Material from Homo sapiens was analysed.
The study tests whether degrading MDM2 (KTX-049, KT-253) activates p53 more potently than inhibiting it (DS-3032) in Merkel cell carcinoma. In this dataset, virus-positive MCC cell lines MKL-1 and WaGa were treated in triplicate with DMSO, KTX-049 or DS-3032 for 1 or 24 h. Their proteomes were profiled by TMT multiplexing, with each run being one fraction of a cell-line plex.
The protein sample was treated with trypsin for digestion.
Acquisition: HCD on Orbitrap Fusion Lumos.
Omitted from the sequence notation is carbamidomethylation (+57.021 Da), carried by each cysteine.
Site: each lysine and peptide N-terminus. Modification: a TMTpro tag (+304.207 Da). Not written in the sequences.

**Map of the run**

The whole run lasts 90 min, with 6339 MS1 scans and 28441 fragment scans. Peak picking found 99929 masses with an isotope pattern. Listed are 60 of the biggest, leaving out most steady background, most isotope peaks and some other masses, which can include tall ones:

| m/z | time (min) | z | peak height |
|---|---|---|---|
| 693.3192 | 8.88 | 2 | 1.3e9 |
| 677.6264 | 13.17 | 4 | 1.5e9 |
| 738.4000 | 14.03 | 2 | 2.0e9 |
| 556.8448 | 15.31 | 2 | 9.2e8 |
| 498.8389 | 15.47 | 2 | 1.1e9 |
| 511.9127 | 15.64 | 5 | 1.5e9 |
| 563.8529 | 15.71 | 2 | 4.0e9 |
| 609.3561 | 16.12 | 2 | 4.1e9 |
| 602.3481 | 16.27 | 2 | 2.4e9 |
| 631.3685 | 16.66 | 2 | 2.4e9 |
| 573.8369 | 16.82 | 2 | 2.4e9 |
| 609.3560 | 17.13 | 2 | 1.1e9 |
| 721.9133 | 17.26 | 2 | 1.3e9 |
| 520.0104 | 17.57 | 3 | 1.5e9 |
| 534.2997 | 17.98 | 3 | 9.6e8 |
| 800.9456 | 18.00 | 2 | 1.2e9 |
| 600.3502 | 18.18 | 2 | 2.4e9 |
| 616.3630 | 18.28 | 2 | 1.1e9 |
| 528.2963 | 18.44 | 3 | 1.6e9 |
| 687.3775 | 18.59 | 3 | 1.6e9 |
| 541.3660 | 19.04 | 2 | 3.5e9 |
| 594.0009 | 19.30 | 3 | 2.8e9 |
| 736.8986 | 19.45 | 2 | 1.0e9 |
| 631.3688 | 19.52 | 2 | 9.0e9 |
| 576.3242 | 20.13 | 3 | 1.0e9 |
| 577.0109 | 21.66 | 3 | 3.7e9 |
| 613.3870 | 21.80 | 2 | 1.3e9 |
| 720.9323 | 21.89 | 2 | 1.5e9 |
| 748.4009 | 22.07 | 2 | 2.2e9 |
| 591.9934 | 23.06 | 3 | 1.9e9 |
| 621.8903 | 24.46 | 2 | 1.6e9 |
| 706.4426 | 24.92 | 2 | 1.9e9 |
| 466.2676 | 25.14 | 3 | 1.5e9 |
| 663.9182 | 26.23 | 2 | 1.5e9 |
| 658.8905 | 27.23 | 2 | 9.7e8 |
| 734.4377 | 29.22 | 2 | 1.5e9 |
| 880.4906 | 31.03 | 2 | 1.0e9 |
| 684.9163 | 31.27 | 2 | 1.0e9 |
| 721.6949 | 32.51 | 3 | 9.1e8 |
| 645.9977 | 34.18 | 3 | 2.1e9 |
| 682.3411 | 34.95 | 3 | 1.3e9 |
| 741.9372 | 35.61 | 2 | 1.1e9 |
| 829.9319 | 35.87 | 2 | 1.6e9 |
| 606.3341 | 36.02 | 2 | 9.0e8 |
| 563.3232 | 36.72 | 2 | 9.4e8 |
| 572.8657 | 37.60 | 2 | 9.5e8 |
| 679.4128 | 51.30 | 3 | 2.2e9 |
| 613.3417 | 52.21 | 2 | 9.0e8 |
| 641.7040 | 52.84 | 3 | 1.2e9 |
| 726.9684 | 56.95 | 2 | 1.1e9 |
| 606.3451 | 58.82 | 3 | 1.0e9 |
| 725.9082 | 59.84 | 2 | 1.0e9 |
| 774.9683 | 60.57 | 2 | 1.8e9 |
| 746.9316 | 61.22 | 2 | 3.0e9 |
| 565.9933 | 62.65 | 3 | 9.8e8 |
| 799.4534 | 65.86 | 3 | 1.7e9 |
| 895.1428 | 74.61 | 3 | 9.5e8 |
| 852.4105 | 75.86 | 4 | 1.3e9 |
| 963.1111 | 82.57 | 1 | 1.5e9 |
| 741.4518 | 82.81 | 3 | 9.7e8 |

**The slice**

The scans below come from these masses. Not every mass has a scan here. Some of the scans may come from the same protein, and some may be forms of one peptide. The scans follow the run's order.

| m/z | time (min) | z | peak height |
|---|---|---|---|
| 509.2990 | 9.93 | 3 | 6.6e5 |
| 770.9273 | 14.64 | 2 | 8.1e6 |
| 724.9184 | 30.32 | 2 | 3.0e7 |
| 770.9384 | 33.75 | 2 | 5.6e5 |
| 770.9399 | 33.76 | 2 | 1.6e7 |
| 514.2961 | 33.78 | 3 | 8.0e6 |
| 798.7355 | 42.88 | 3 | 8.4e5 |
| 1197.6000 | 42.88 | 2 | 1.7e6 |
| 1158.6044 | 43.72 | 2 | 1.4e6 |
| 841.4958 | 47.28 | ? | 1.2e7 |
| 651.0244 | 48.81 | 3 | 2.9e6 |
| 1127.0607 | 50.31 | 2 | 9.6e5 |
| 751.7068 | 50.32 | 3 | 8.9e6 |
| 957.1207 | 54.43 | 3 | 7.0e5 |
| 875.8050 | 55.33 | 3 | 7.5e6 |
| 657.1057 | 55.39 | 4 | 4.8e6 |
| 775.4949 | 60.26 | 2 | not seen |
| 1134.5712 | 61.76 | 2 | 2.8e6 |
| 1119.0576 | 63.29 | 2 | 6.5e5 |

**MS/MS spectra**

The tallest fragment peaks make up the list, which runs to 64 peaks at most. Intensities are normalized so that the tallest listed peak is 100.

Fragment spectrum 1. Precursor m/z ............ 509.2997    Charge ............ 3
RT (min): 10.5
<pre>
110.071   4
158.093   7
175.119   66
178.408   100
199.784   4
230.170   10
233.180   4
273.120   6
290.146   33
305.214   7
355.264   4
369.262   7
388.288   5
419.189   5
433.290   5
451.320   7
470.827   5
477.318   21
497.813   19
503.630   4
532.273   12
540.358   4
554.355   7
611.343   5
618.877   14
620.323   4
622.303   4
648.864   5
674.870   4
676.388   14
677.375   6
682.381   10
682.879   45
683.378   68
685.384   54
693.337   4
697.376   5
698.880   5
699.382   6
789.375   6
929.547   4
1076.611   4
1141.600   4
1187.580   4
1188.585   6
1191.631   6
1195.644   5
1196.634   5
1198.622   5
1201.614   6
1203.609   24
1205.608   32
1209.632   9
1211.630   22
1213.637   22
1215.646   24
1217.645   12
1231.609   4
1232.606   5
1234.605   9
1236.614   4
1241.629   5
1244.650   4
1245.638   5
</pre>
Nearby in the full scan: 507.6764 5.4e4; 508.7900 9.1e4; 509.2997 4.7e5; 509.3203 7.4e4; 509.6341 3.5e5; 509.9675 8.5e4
ID: KQEIEDR
Reliability: good
Other possibilities: KQELEDR [speculative]
Peak assignments (best match): 158.093 -> y1-NH3; 175.119 -> y1; 273.120 -> y2-NH3; 290.146 -> y2; 305.214 -> intact tag; 369.262 -> b1++; 419.189 -> y3; 433.290 -> b2++; 497.813 -> b3++; 532.273 -> y4; 554.355 -> b4++; 618.877 -> b5++; 676.388 -> b6++; 789.375 -> y6

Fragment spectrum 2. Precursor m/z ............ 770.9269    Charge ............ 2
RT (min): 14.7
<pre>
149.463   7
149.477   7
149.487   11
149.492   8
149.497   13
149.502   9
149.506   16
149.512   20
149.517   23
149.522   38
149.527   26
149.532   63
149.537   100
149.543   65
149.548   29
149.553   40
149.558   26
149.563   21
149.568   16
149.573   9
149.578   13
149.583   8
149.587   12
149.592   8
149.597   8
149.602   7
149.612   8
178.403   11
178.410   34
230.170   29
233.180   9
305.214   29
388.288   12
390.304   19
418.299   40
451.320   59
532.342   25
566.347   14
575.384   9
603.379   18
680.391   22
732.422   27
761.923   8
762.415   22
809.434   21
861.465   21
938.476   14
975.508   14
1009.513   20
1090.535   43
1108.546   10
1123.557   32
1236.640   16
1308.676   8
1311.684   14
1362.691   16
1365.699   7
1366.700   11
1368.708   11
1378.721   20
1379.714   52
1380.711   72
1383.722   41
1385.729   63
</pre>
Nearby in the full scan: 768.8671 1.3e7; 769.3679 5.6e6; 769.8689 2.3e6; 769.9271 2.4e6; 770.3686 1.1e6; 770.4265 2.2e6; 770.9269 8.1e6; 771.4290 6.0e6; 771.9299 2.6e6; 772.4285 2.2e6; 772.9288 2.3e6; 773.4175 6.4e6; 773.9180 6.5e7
ID: LNAEENDK
Reliability: firm
Peak assignments: 305.214 -> intact tag; 390.304 -> a1; 418.299 -> b1; 451.320 -> y1; 532.342 -> b2; 566.347 -> y2; 575.384 -> a3; 603.379 -> b3; 680.391 -> y3; 732.422 -> b4; 761.923 -> precursor-H2O++; 762.415 -> precursor-NH3++; 809.434 -> y4; 861.465 -> b5; 938.476 -> y5; 975.508 -> b6; 1009.513 -> y6; 1090.535 -> b7; 1123.557 -> y7

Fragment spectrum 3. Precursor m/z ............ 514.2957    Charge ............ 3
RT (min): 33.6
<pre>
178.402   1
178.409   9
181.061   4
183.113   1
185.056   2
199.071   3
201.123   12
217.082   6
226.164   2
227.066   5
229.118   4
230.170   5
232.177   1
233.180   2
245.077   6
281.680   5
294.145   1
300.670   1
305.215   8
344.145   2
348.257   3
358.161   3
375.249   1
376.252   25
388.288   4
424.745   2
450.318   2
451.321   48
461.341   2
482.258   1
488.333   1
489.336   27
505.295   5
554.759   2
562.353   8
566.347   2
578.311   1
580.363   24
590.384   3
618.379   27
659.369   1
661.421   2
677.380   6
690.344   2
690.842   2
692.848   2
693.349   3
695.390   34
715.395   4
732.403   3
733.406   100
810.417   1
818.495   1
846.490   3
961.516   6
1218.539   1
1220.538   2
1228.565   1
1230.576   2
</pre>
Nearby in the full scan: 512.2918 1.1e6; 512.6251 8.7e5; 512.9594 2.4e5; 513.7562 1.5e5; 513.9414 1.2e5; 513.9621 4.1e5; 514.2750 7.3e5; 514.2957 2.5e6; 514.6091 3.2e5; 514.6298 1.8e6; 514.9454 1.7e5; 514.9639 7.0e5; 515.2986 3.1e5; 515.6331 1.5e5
ID: ALEDIDEK
Reliability: firm
Peak assignments: 201.123 -> int DI-CO; 217.082 -> int ED-CO; 226.164 -> y1++; 227.066 -> int ED-H2O; 229.118 -> int DI; 245.077 -> int ED; 281.680 -> y2-H2O++; 305.215 -> intact tag; 344.145 -> int DID; 348.257 -> a1; 358.161 -> int LED; 376.252 -> b1; 451.321 -> y1; 461.341 -> a2; 489.336 -> b2; 562.353 -> y2-H2O; 580.363 -> y2; 590.384 -> a3; 618.379 -> b3; 677.380 -> y3-H2O; 695.390 -> y3; 715.395 -> b4-H2O; 733.406 -> b4; 818.495 -> a5; 846.490 -> b5; 961.516 -> b6

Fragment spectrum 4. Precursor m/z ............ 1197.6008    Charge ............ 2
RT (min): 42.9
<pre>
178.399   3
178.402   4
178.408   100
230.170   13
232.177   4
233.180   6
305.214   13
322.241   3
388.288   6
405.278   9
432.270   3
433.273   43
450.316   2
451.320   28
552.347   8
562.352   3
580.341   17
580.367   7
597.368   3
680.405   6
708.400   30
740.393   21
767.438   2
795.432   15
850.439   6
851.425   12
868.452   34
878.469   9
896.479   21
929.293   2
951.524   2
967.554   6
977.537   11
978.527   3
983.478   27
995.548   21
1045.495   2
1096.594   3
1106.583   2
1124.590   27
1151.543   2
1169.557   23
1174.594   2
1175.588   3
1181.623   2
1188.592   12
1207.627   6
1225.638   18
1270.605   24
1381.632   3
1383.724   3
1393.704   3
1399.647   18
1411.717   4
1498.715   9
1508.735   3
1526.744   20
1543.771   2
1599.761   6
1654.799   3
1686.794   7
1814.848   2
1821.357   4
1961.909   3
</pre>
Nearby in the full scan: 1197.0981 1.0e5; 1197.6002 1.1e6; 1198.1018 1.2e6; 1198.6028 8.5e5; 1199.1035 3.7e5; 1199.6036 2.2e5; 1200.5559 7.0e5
ID: QFQSTVETWDQCEK
Reliability: firm
Peak assignments: 305.214 -> intact tag; 405.278 -> a1; 433.273 -> b1; 451.320 -> y1; 552.347 -> a2; 562.352 -> y2-H2O; 580.341 -> b2; 580.367 -> y2; 680.405 -> a3; 708.400 -> b3; 740.393 -> y3; 767.438 -> a4; 795.432 -> b4; 850.439 -> y4-H2O; 851.425 -> y4-NH3; 868.452 -> y4; 878.469 -> b5-H2O; 896.479 -> b5; 967.554 -> a6; 977.537 -> b6-H2O; 978.527 -> b6-NH3; 983.478 -> y5; 995.548 -> b6; 1096.594 -> a7; 1106.583 -> b7-H2O; 1124.590 -> b7; 1151.543 -> y6-H2O; 1169.557 -> y6; 1188.592 -> precursor-H2O++; 1207.627 -> b8-H2O; 1225.638 -> b8; 1270.605 -> y7; 1381.632 -> y8-H2O; 1383.724 -> a9; 1393.704 -> b9-H2O; 1399.647 -> y8; 1411.717 -> b9; 1498.715 -> y9; 1508.735 -> b10-H2O; 1526.744 -> b10; 1599.761 -> y10; 1654.799 -> b11; 1686.794 -> y11; 1814.848 -> b12; 1961.909 -> y13

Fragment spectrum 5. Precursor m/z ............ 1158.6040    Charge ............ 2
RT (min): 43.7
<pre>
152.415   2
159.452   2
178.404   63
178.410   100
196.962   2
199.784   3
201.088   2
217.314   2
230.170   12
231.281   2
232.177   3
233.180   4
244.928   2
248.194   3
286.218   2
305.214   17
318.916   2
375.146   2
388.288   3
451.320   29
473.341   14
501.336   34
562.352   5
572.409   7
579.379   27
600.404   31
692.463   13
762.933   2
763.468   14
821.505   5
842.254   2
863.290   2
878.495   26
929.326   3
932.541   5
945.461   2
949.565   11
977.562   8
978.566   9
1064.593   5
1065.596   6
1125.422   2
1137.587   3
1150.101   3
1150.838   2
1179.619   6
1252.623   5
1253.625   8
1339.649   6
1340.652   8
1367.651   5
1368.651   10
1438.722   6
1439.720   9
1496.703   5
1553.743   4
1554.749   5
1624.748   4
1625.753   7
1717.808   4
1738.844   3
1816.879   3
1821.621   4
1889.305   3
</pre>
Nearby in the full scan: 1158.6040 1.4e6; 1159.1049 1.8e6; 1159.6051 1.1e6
ID: PVVYDVCDDQEIQK
Reliability: firm
Peak assignments: 305.214 -> intact tag; 451.320 -> y1; 473.341 -> a2; 501.336 -> b2; 562.352 -> y2-NH3; 572.409 -> a3; 579.379 -> y2; 600.404 -> b3; 692.463 -> y3; 763.468 -> b4; 821.505 -> y4; 878.495 -> b5; 932.541 -> y5-NH3; 949.565 -> y5; 977.562 -> b6; 978.566 -> b6 isotope; 1064.593 -> y6; 1065.596 -> y6 isotope; 1137.587 -> b7; 1150.101 -> precursor-NH3++; 1179.619 -> y7; 1252.623 -> b8; 1339.649 -> y8; 1340.652 -> y8 isotope; 1367.651 -> b9; 1438.722 -> y9; 1439.720 -> y9 isotope; 1553.743 -> y10; 1554.749 -> y10 isotope; 1624.748 -> b11; 1625.753 -> b11 isotope

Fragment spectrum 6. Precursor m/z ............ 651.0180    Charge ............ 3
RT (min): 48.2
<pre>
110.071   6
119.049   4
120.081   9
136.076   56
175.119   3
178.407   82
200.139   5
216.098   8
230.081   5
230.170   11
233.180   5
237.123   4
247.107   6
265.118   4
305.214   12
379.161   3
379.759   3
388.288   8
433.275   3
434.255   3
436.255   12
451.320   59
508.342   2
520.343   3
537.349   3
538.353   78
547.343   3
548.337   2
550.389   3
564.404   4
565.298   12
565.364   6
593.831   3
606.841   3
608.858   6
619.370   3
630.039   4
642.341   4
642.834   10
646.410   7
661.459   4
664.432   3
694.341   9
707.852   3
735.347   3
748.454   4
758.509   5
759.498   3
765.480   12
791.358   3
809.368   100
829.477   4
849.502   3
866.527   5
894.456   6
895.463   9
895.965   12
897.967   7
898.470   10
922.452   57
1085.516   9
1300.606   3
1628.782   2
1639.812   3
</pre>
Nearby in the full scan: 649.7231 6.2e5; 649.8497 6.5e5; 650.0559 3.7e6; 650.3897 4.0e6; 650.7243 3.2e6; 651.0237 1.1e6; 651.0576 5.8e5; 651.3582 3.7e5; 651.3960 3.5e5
ID: MEEDIYTNLSK
Reliability: firm
Peak assignments: 136.076 -> imm Y; 216.098 -> int TN; 237.123 -> int YT-CO; 247.107 -> int YT-H2O; 265.118 -> int YT; 305.214 -> intact tag; 379.161 -> int YTN; 436.255 -> b1; 451.320 -> y1; 520.343 -> y2-H2O; 538.353 -> y2; 565.298 -> b2; 694.341 -> b3; 748.454 -> y4-NH3; 765.480 -> y4; 791.358 -> b4-H2O; 809.368 -> b4; 849.502 -> y5-NH3; 866.527 -> y5; 894.456 -> a5; 922.452 -> b5; 1085.516 -> b6; 1300.606 -> b8

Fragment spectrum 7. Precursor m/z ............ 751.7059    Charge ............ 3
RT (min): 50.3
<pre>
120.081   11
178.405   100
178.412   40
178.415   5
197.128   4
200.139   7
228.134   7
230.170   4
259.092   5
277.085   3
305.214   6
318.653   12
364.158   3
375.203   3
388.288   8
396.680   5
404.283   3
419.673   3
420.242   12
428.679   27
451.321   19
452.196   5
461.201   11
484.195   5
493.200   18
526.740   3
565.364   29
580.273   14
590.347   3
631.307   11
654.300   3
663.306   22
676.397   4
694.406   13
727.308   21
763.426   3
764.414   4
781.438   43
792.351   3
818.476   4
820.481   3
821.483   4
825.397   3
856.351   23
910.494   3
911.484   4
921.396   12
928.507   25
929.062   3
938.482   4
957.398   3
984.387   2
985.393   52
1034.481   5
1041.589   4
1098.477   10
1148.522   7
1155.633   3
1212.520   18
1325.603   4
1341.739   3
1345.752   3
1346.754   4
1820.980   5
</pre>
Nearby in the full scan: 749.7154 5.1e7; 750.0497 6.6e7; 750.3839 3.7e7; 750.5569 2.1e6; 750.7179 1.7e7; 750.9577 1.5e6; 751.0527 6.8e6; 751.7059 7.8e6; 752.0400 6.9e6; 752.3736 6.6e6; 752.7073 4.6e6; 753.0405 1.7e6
ID: DCM[+15.9949]EEINLFSENK
Reliability: firm
Peak assignments: 120.081 -> imm F; 200.139 -> int IN-CO; 228.134 -> int IN; 259.092 -> int EE; 277.085 -> int M[+15.9949]E; 305.214 -> intact tag; 375.203 -> int NLF; 420.242 -> b1; 451.321 -> y1; 565.364 -> y2; 580.273 -> b2; 663.306 -> b3-CH4SO; 676.397 -> y3-H2O; 694.406 -> y3; 727.308 -> b3; 763.426 -> y4-H2O; 764.414 -> y4-NH3; 781.438 -> y4; 792.351 -> b4-CH4SO; 856.351 -> b4; 910.494 -> y5-H2O; 911.484 -> y5-NH3; 921.396 -> b5-CH4SO; 928.507 -> y5; 957.398 -> a5; 985.393 -> b5; 1034.481 -> b6-CH4SO; 1041.589 -> y6; 1098.477 -> b6; 1148.522 -> b7-CH4SO; 1155.633 -> y7; 1212.520 -> b7; 1325.603 -> b8

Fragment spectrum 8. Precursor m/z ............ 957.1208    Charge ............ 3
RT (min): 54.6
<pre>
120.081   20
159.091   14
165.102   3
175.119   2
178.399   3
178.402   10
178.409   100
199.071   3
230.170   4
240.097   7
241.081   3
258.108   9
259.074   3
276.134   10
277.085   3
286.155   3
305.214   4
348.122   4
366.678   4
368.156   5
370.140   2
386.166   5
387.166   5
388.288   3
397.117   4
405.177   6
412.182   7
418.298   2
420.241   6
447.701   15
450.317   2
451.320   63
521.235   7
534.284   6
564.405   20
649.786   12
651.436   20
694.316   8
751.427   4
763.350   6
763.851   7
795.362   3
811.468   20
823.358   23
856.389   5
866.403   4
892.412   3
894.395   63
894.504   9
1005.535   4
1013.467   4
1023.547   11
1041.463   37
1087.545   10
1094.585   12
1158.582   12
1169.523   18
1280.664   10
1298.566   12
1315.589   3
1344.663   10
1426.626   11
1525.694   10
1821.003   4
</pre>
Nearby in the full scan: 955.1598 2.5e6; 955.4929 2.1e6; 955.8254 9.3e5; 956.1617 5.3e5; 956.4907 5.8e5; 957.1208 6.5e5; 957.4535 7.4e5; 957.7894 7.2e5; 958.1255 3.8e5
ID: DNCEAFQEQVWAEM[+15.9949]CSIK
Reliability: firm
Peak assignments: 120.081 -> imm F; 159.091 -> imm W; 240.097 -> int QE-H2O; 258.108 -> int QE; 259.074 -> int EM[+15.9949]-H2O; 276.134 -> int FQ; 277.085 -> int EM[+15.9949]; 286.155 -> int VW; 305.214 -> intact tag; 348.122 -> int AEM[+15.9949]; 368.156 -> int QEQ-H2O; 386.166 -> int QEQ; 387.166 -> int WAE; 405.177 -> int FQE; 420.241 -> b1; 451.320 -> y1; 534.284 -> b2; 564.405 -> y2; 651.436 -> y3; 694.316 -> b3; 795.362 -> a4; 811.468 -> y4; 823.358 -> b4; 866.403 -> a5; 894.395 -> b5; 894.504 -> y5-CH4SO; 1013.467 -> a6; 1023.547 -> y6-CH4SO; 1041.463 -> b6; 1087.545 -> y6; 1094.585 -> y7-CH4SO; 1158.582 -> y7; 1169.523 -> b7; 1280.664 -> y8-CH4SO; 1298.566 -> b8; 1344.663 -> y8; 1426.626 -> b9; 1525.694 -> b10

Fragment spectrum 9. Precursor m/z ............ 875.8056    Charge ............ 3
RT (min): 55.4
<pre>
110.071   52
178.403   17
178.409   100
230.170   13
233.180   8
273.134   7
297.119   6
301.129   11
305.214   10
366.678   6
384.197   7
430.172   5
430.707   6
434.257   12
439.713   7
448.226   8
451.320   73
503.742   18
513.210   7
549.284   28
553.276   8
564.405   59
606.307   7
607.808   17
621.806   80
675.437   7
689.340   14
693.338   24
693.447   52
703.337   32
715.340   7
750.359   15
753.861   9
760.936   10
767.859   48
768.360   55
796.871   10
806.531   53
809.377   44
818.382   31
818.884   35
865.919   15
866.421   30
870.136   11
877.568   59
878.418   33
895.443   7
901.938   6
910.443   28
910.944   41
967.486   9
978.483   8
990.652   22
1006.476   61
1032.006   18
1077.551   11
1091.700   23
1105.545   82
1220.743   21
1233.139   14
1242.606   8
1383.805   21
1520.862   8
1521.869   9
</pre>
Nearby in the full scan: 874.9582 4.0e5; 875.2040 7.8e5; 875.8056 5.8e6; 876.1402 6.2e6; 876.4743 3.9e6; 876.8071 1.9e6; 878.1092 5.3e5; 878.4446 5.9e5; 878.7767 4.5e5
ID: EDGSGQQVHYETLALELK
Reliability: firm
Peak assignments: 110.071 -> imm H; 273.134 -> int HY-CO; 301.129 -> int HY; 305.214 -> intact tag; 430.172 -> int HYE; 434.257 -> b1; 451.320 -> y1; 549.284 -> b2; 564.405 -> y2; 606.307 -> b3; 621.806 -> b9++; 675.437 -> y3-H2O; 693.338 -> b4; 693.447 -> y3; 703.337 -> b10++; 750.359 -> b5; 760.936 -> y10++; 767.859 -> b11++; 768.360 -> b11++ isotope; 806.531 -> y4; 809.377 -> b12-H2O++; 818.382 -> b12++; 818.884 -> b12++ isotope; 865.919 -> b13-H2O++; 866.421 -> b13-H2O++ isotope; 870.136 -> precursor-NH3+++; 877.568 -> y5; 878.418 -> b6; 901.938 -> b14-NH3++; 910.443 -> b14++; 910.944 -> b14++ isotope; 978.483 -> a7; 990.652 -> y6; 1006.476 -> b7; 1077.551 -> a8; 1091.700 -> y7; 1105.545 -> b8; 1220.743 -> y8; 1242.606 -> b9; 1383.805 -> y9; 1520.862 -> y10; 1521.869 -> y10 isotope

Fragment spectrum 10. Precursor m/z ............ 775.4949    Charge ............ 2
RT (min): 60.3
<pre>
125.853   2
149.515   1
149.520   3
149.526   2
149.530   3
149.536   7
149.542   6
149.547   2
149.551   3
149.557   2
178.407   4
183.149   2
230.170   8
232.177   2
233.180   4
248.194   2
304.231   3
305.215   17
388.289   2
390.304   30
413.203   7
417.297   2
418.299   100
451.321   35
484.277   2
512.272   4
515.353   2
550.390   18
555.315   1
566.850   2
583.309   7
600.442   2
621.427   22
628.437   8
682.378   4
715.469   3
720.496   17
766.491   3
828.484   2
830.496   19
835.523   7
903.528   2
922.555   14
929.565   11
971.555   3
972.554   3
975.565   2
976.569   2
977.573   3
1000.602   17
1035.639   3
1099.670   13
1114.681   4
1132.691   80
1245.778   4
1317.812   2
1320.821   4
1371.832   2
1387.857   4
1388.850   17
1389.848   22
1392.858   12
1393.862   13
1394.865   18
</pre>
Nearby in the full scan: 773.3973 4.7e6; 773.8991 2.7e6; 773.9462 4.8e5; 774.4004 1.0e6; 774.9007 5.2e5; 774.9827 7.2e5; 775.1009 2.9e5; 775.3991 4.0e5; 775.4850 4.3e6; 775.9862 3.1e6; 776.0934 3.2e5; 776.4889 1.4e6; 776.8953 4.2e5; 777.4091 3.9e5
ID: LPLSDVAVK
Reliability: firm
Peak assignments: 305.215 -> intact tag; 390.304 -> a1; 413.203 -> int PLSD; 418.299 -> b1; 451.321 -> y1; 512.272 -> int PLSDV; 515.353 -> b2; 550.390 -> y2; 566.850 -> y8++; 583.309 -> int PLSDVA; 600.442 -> a3; 621.427 -> y3; 628.437 -> b3; 715.469 -> b4; 720.496 -> y4; 766.491 -> precursor-H2O++; 830.496 -> b5; 835.523 -> y5; 922.555 -> y6; 929.565 -> b6; 1000.602 -> b7; 1035.639 -> y7; 1099.670 -> b8; 1114.681 -> y8-H2O; 1132.691 -> y8

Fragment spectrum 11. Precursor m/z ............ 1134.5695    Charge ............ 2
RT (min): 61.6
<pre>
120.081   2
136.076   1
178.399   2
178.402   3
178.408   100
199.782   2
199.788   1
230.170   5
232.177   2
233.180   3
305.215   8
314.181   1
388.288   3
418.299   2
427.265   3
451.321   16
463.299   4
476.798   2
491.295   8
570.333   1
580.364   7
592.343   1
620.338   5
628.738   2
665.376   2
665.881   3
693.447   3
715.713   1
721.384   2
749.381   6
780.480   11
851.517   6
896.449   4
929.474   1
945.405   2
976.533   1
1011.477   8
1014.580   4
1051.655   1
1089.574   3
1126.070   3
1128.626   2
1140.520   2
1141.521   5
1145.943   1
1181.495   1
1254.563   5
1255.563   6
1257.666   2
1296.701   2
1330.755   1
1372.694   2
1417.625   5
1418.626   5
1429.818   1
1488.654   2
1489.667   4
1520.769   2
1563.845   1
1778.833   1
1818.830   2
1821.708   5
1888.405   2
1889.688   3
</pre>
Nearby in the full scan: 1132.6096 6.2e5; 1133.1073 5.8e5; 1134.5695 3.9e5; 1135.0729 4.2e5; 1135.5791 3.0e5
ID: WEEFDENYASLEK
Reliability: firm
Peak assignments: 120.081 -> imm F; 136.076 -> imm Y; 305.215 -> intact tag; 451.321 -> y1; 463.299 -> a1; 491.295 -> b1; 580.364 -> y2; 592.343 -> a2; 620.338 -> b2; 693.447 -> y3; 721.384 -> a3; 749.381 -> b3; 780.480 -> y4; 851.517 -> y5; 896.449 -> b4; 1011.477 -> b5; 1014.580 -> y6; 1128.626 -> y7; 1140.520 -> b6; 1254.563 -> b7; 1255.563 -> b7 isotope; 1257.666 -> y8; 1372.694 -> y9; 1417.625 -> b8; 1418.626 -> b8 isotope; 1488.654 -> b9

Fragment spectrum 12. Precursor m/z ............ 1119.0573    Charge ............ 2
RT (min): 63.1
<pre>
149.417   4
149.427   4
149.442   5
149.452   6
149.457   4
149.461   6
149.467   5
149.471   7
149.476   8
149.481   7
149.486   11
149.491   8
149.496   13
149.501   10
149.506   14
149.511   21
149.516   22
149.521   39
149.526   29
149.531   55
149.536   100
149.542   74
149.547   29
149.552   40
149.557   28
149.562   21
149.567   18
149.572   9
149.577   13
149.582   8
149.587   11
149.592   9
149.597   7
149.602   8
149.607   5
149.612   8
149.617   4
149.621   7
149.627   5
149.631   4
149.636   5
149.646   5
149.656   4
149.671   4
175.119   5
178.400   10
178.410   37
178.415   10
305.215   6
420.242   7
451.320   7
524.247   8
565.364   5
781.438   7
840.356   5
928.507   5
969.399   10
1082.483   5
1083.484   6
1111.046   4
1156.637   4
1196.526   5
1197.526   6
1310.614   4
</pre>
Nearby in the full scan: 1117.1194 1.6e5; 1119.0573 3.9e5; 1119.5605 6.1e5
Compared with scan 7, this peptide measures about 16.00 Da lighter. The peaks in common include scan 7's b1, y1, y2, y4 and y5. Shifted by that mass: scan 7's b4 to 840.356, b5 to 969.399, b6 to 1082.483, b7 to 1196.526.
ID: DCMEEINLFSENK
Reliability: good
Peak assignments: 305.215 -> intact tag; 420.242 -> b1; 451.320 -> y1; 565.364 -> y2; 781.438 -> y4; 840.356 -> b4; 928.507 -> y5; 969.399 -> b5; 1082.483 -> b6; 1083.484 -> b6 isotope; 1196.526 -> b7; 1197.526 -> b7 isotope

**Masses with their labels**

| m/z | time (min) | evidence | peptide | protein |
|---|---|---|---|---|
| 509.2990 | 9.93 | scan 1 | KQEIEDR | SYNE2 (or a close relative) |
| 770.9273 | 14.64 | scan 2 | LNAEENDK | SYNE2 |
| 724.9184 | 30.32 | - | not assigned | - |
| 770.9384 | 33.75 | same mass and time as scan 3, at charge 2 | ALEDIDEK | SYNE2 |
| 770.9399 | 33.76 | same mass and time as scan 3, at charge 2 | ALEDIDEK | SYNE2 |
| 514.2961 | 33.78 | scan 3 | ALEDIDEK | SYNE2 |
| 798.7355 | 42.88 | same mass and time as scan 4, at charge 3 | QFQSTVETWDQCEK | SYNE2 |
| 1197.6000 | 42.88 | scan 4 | QFQSTVETWDQCEK | SYNE2 |
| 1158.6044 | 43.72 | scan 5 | PVVYDVCDDQEIQK | SYNE2 |
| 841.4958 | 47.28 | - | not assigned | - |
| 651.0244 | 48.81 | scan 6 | MEEDIYTNLSK | SYNE2 |
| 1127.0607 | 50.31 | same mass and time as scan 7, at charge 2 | DCM[+15.9949]EEINLFSENK | SYNE2 |
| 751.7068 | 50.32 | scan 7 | DCM[+15.9949]EEINLFSENK | SYNE2 |
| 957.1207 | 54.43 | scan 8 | DNCEAFQEQVWAEM[+15.9949]CSIK | SYNE2 |
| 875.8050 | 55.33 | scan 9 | EDGSGQQVHYETLALELK | SYNE2 |
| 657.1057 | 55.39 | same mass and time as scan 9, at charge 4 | EDGSGQQVHYETLALELK | SYNE2 |
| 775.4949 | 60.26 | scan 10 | LPLSDVAVK | SYNE2 |
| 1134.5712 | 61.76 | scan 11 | WEEFDENYASLEK | SYNE2 |
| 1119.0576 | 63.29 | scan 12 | DCMEEINLFSENK | SYNE2 |

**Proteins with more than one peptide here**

- Scans 1, 2, 3, 4, 5, 6, 7, 8, 9, 10, 11 and 12: 11 peptides of Nesprin-2 (SYNE2, Q8WXH0). These scans cover residues 3125-3132, 3190-3207, 3367-3377, 3667-3674, 4559-4576, 4840-4852, 5558-5566, 5804-5817, 5909-5915, 5958-5970 and 6048-6061 of its 6885 residues. 1 of the peptides could also come from a close relative.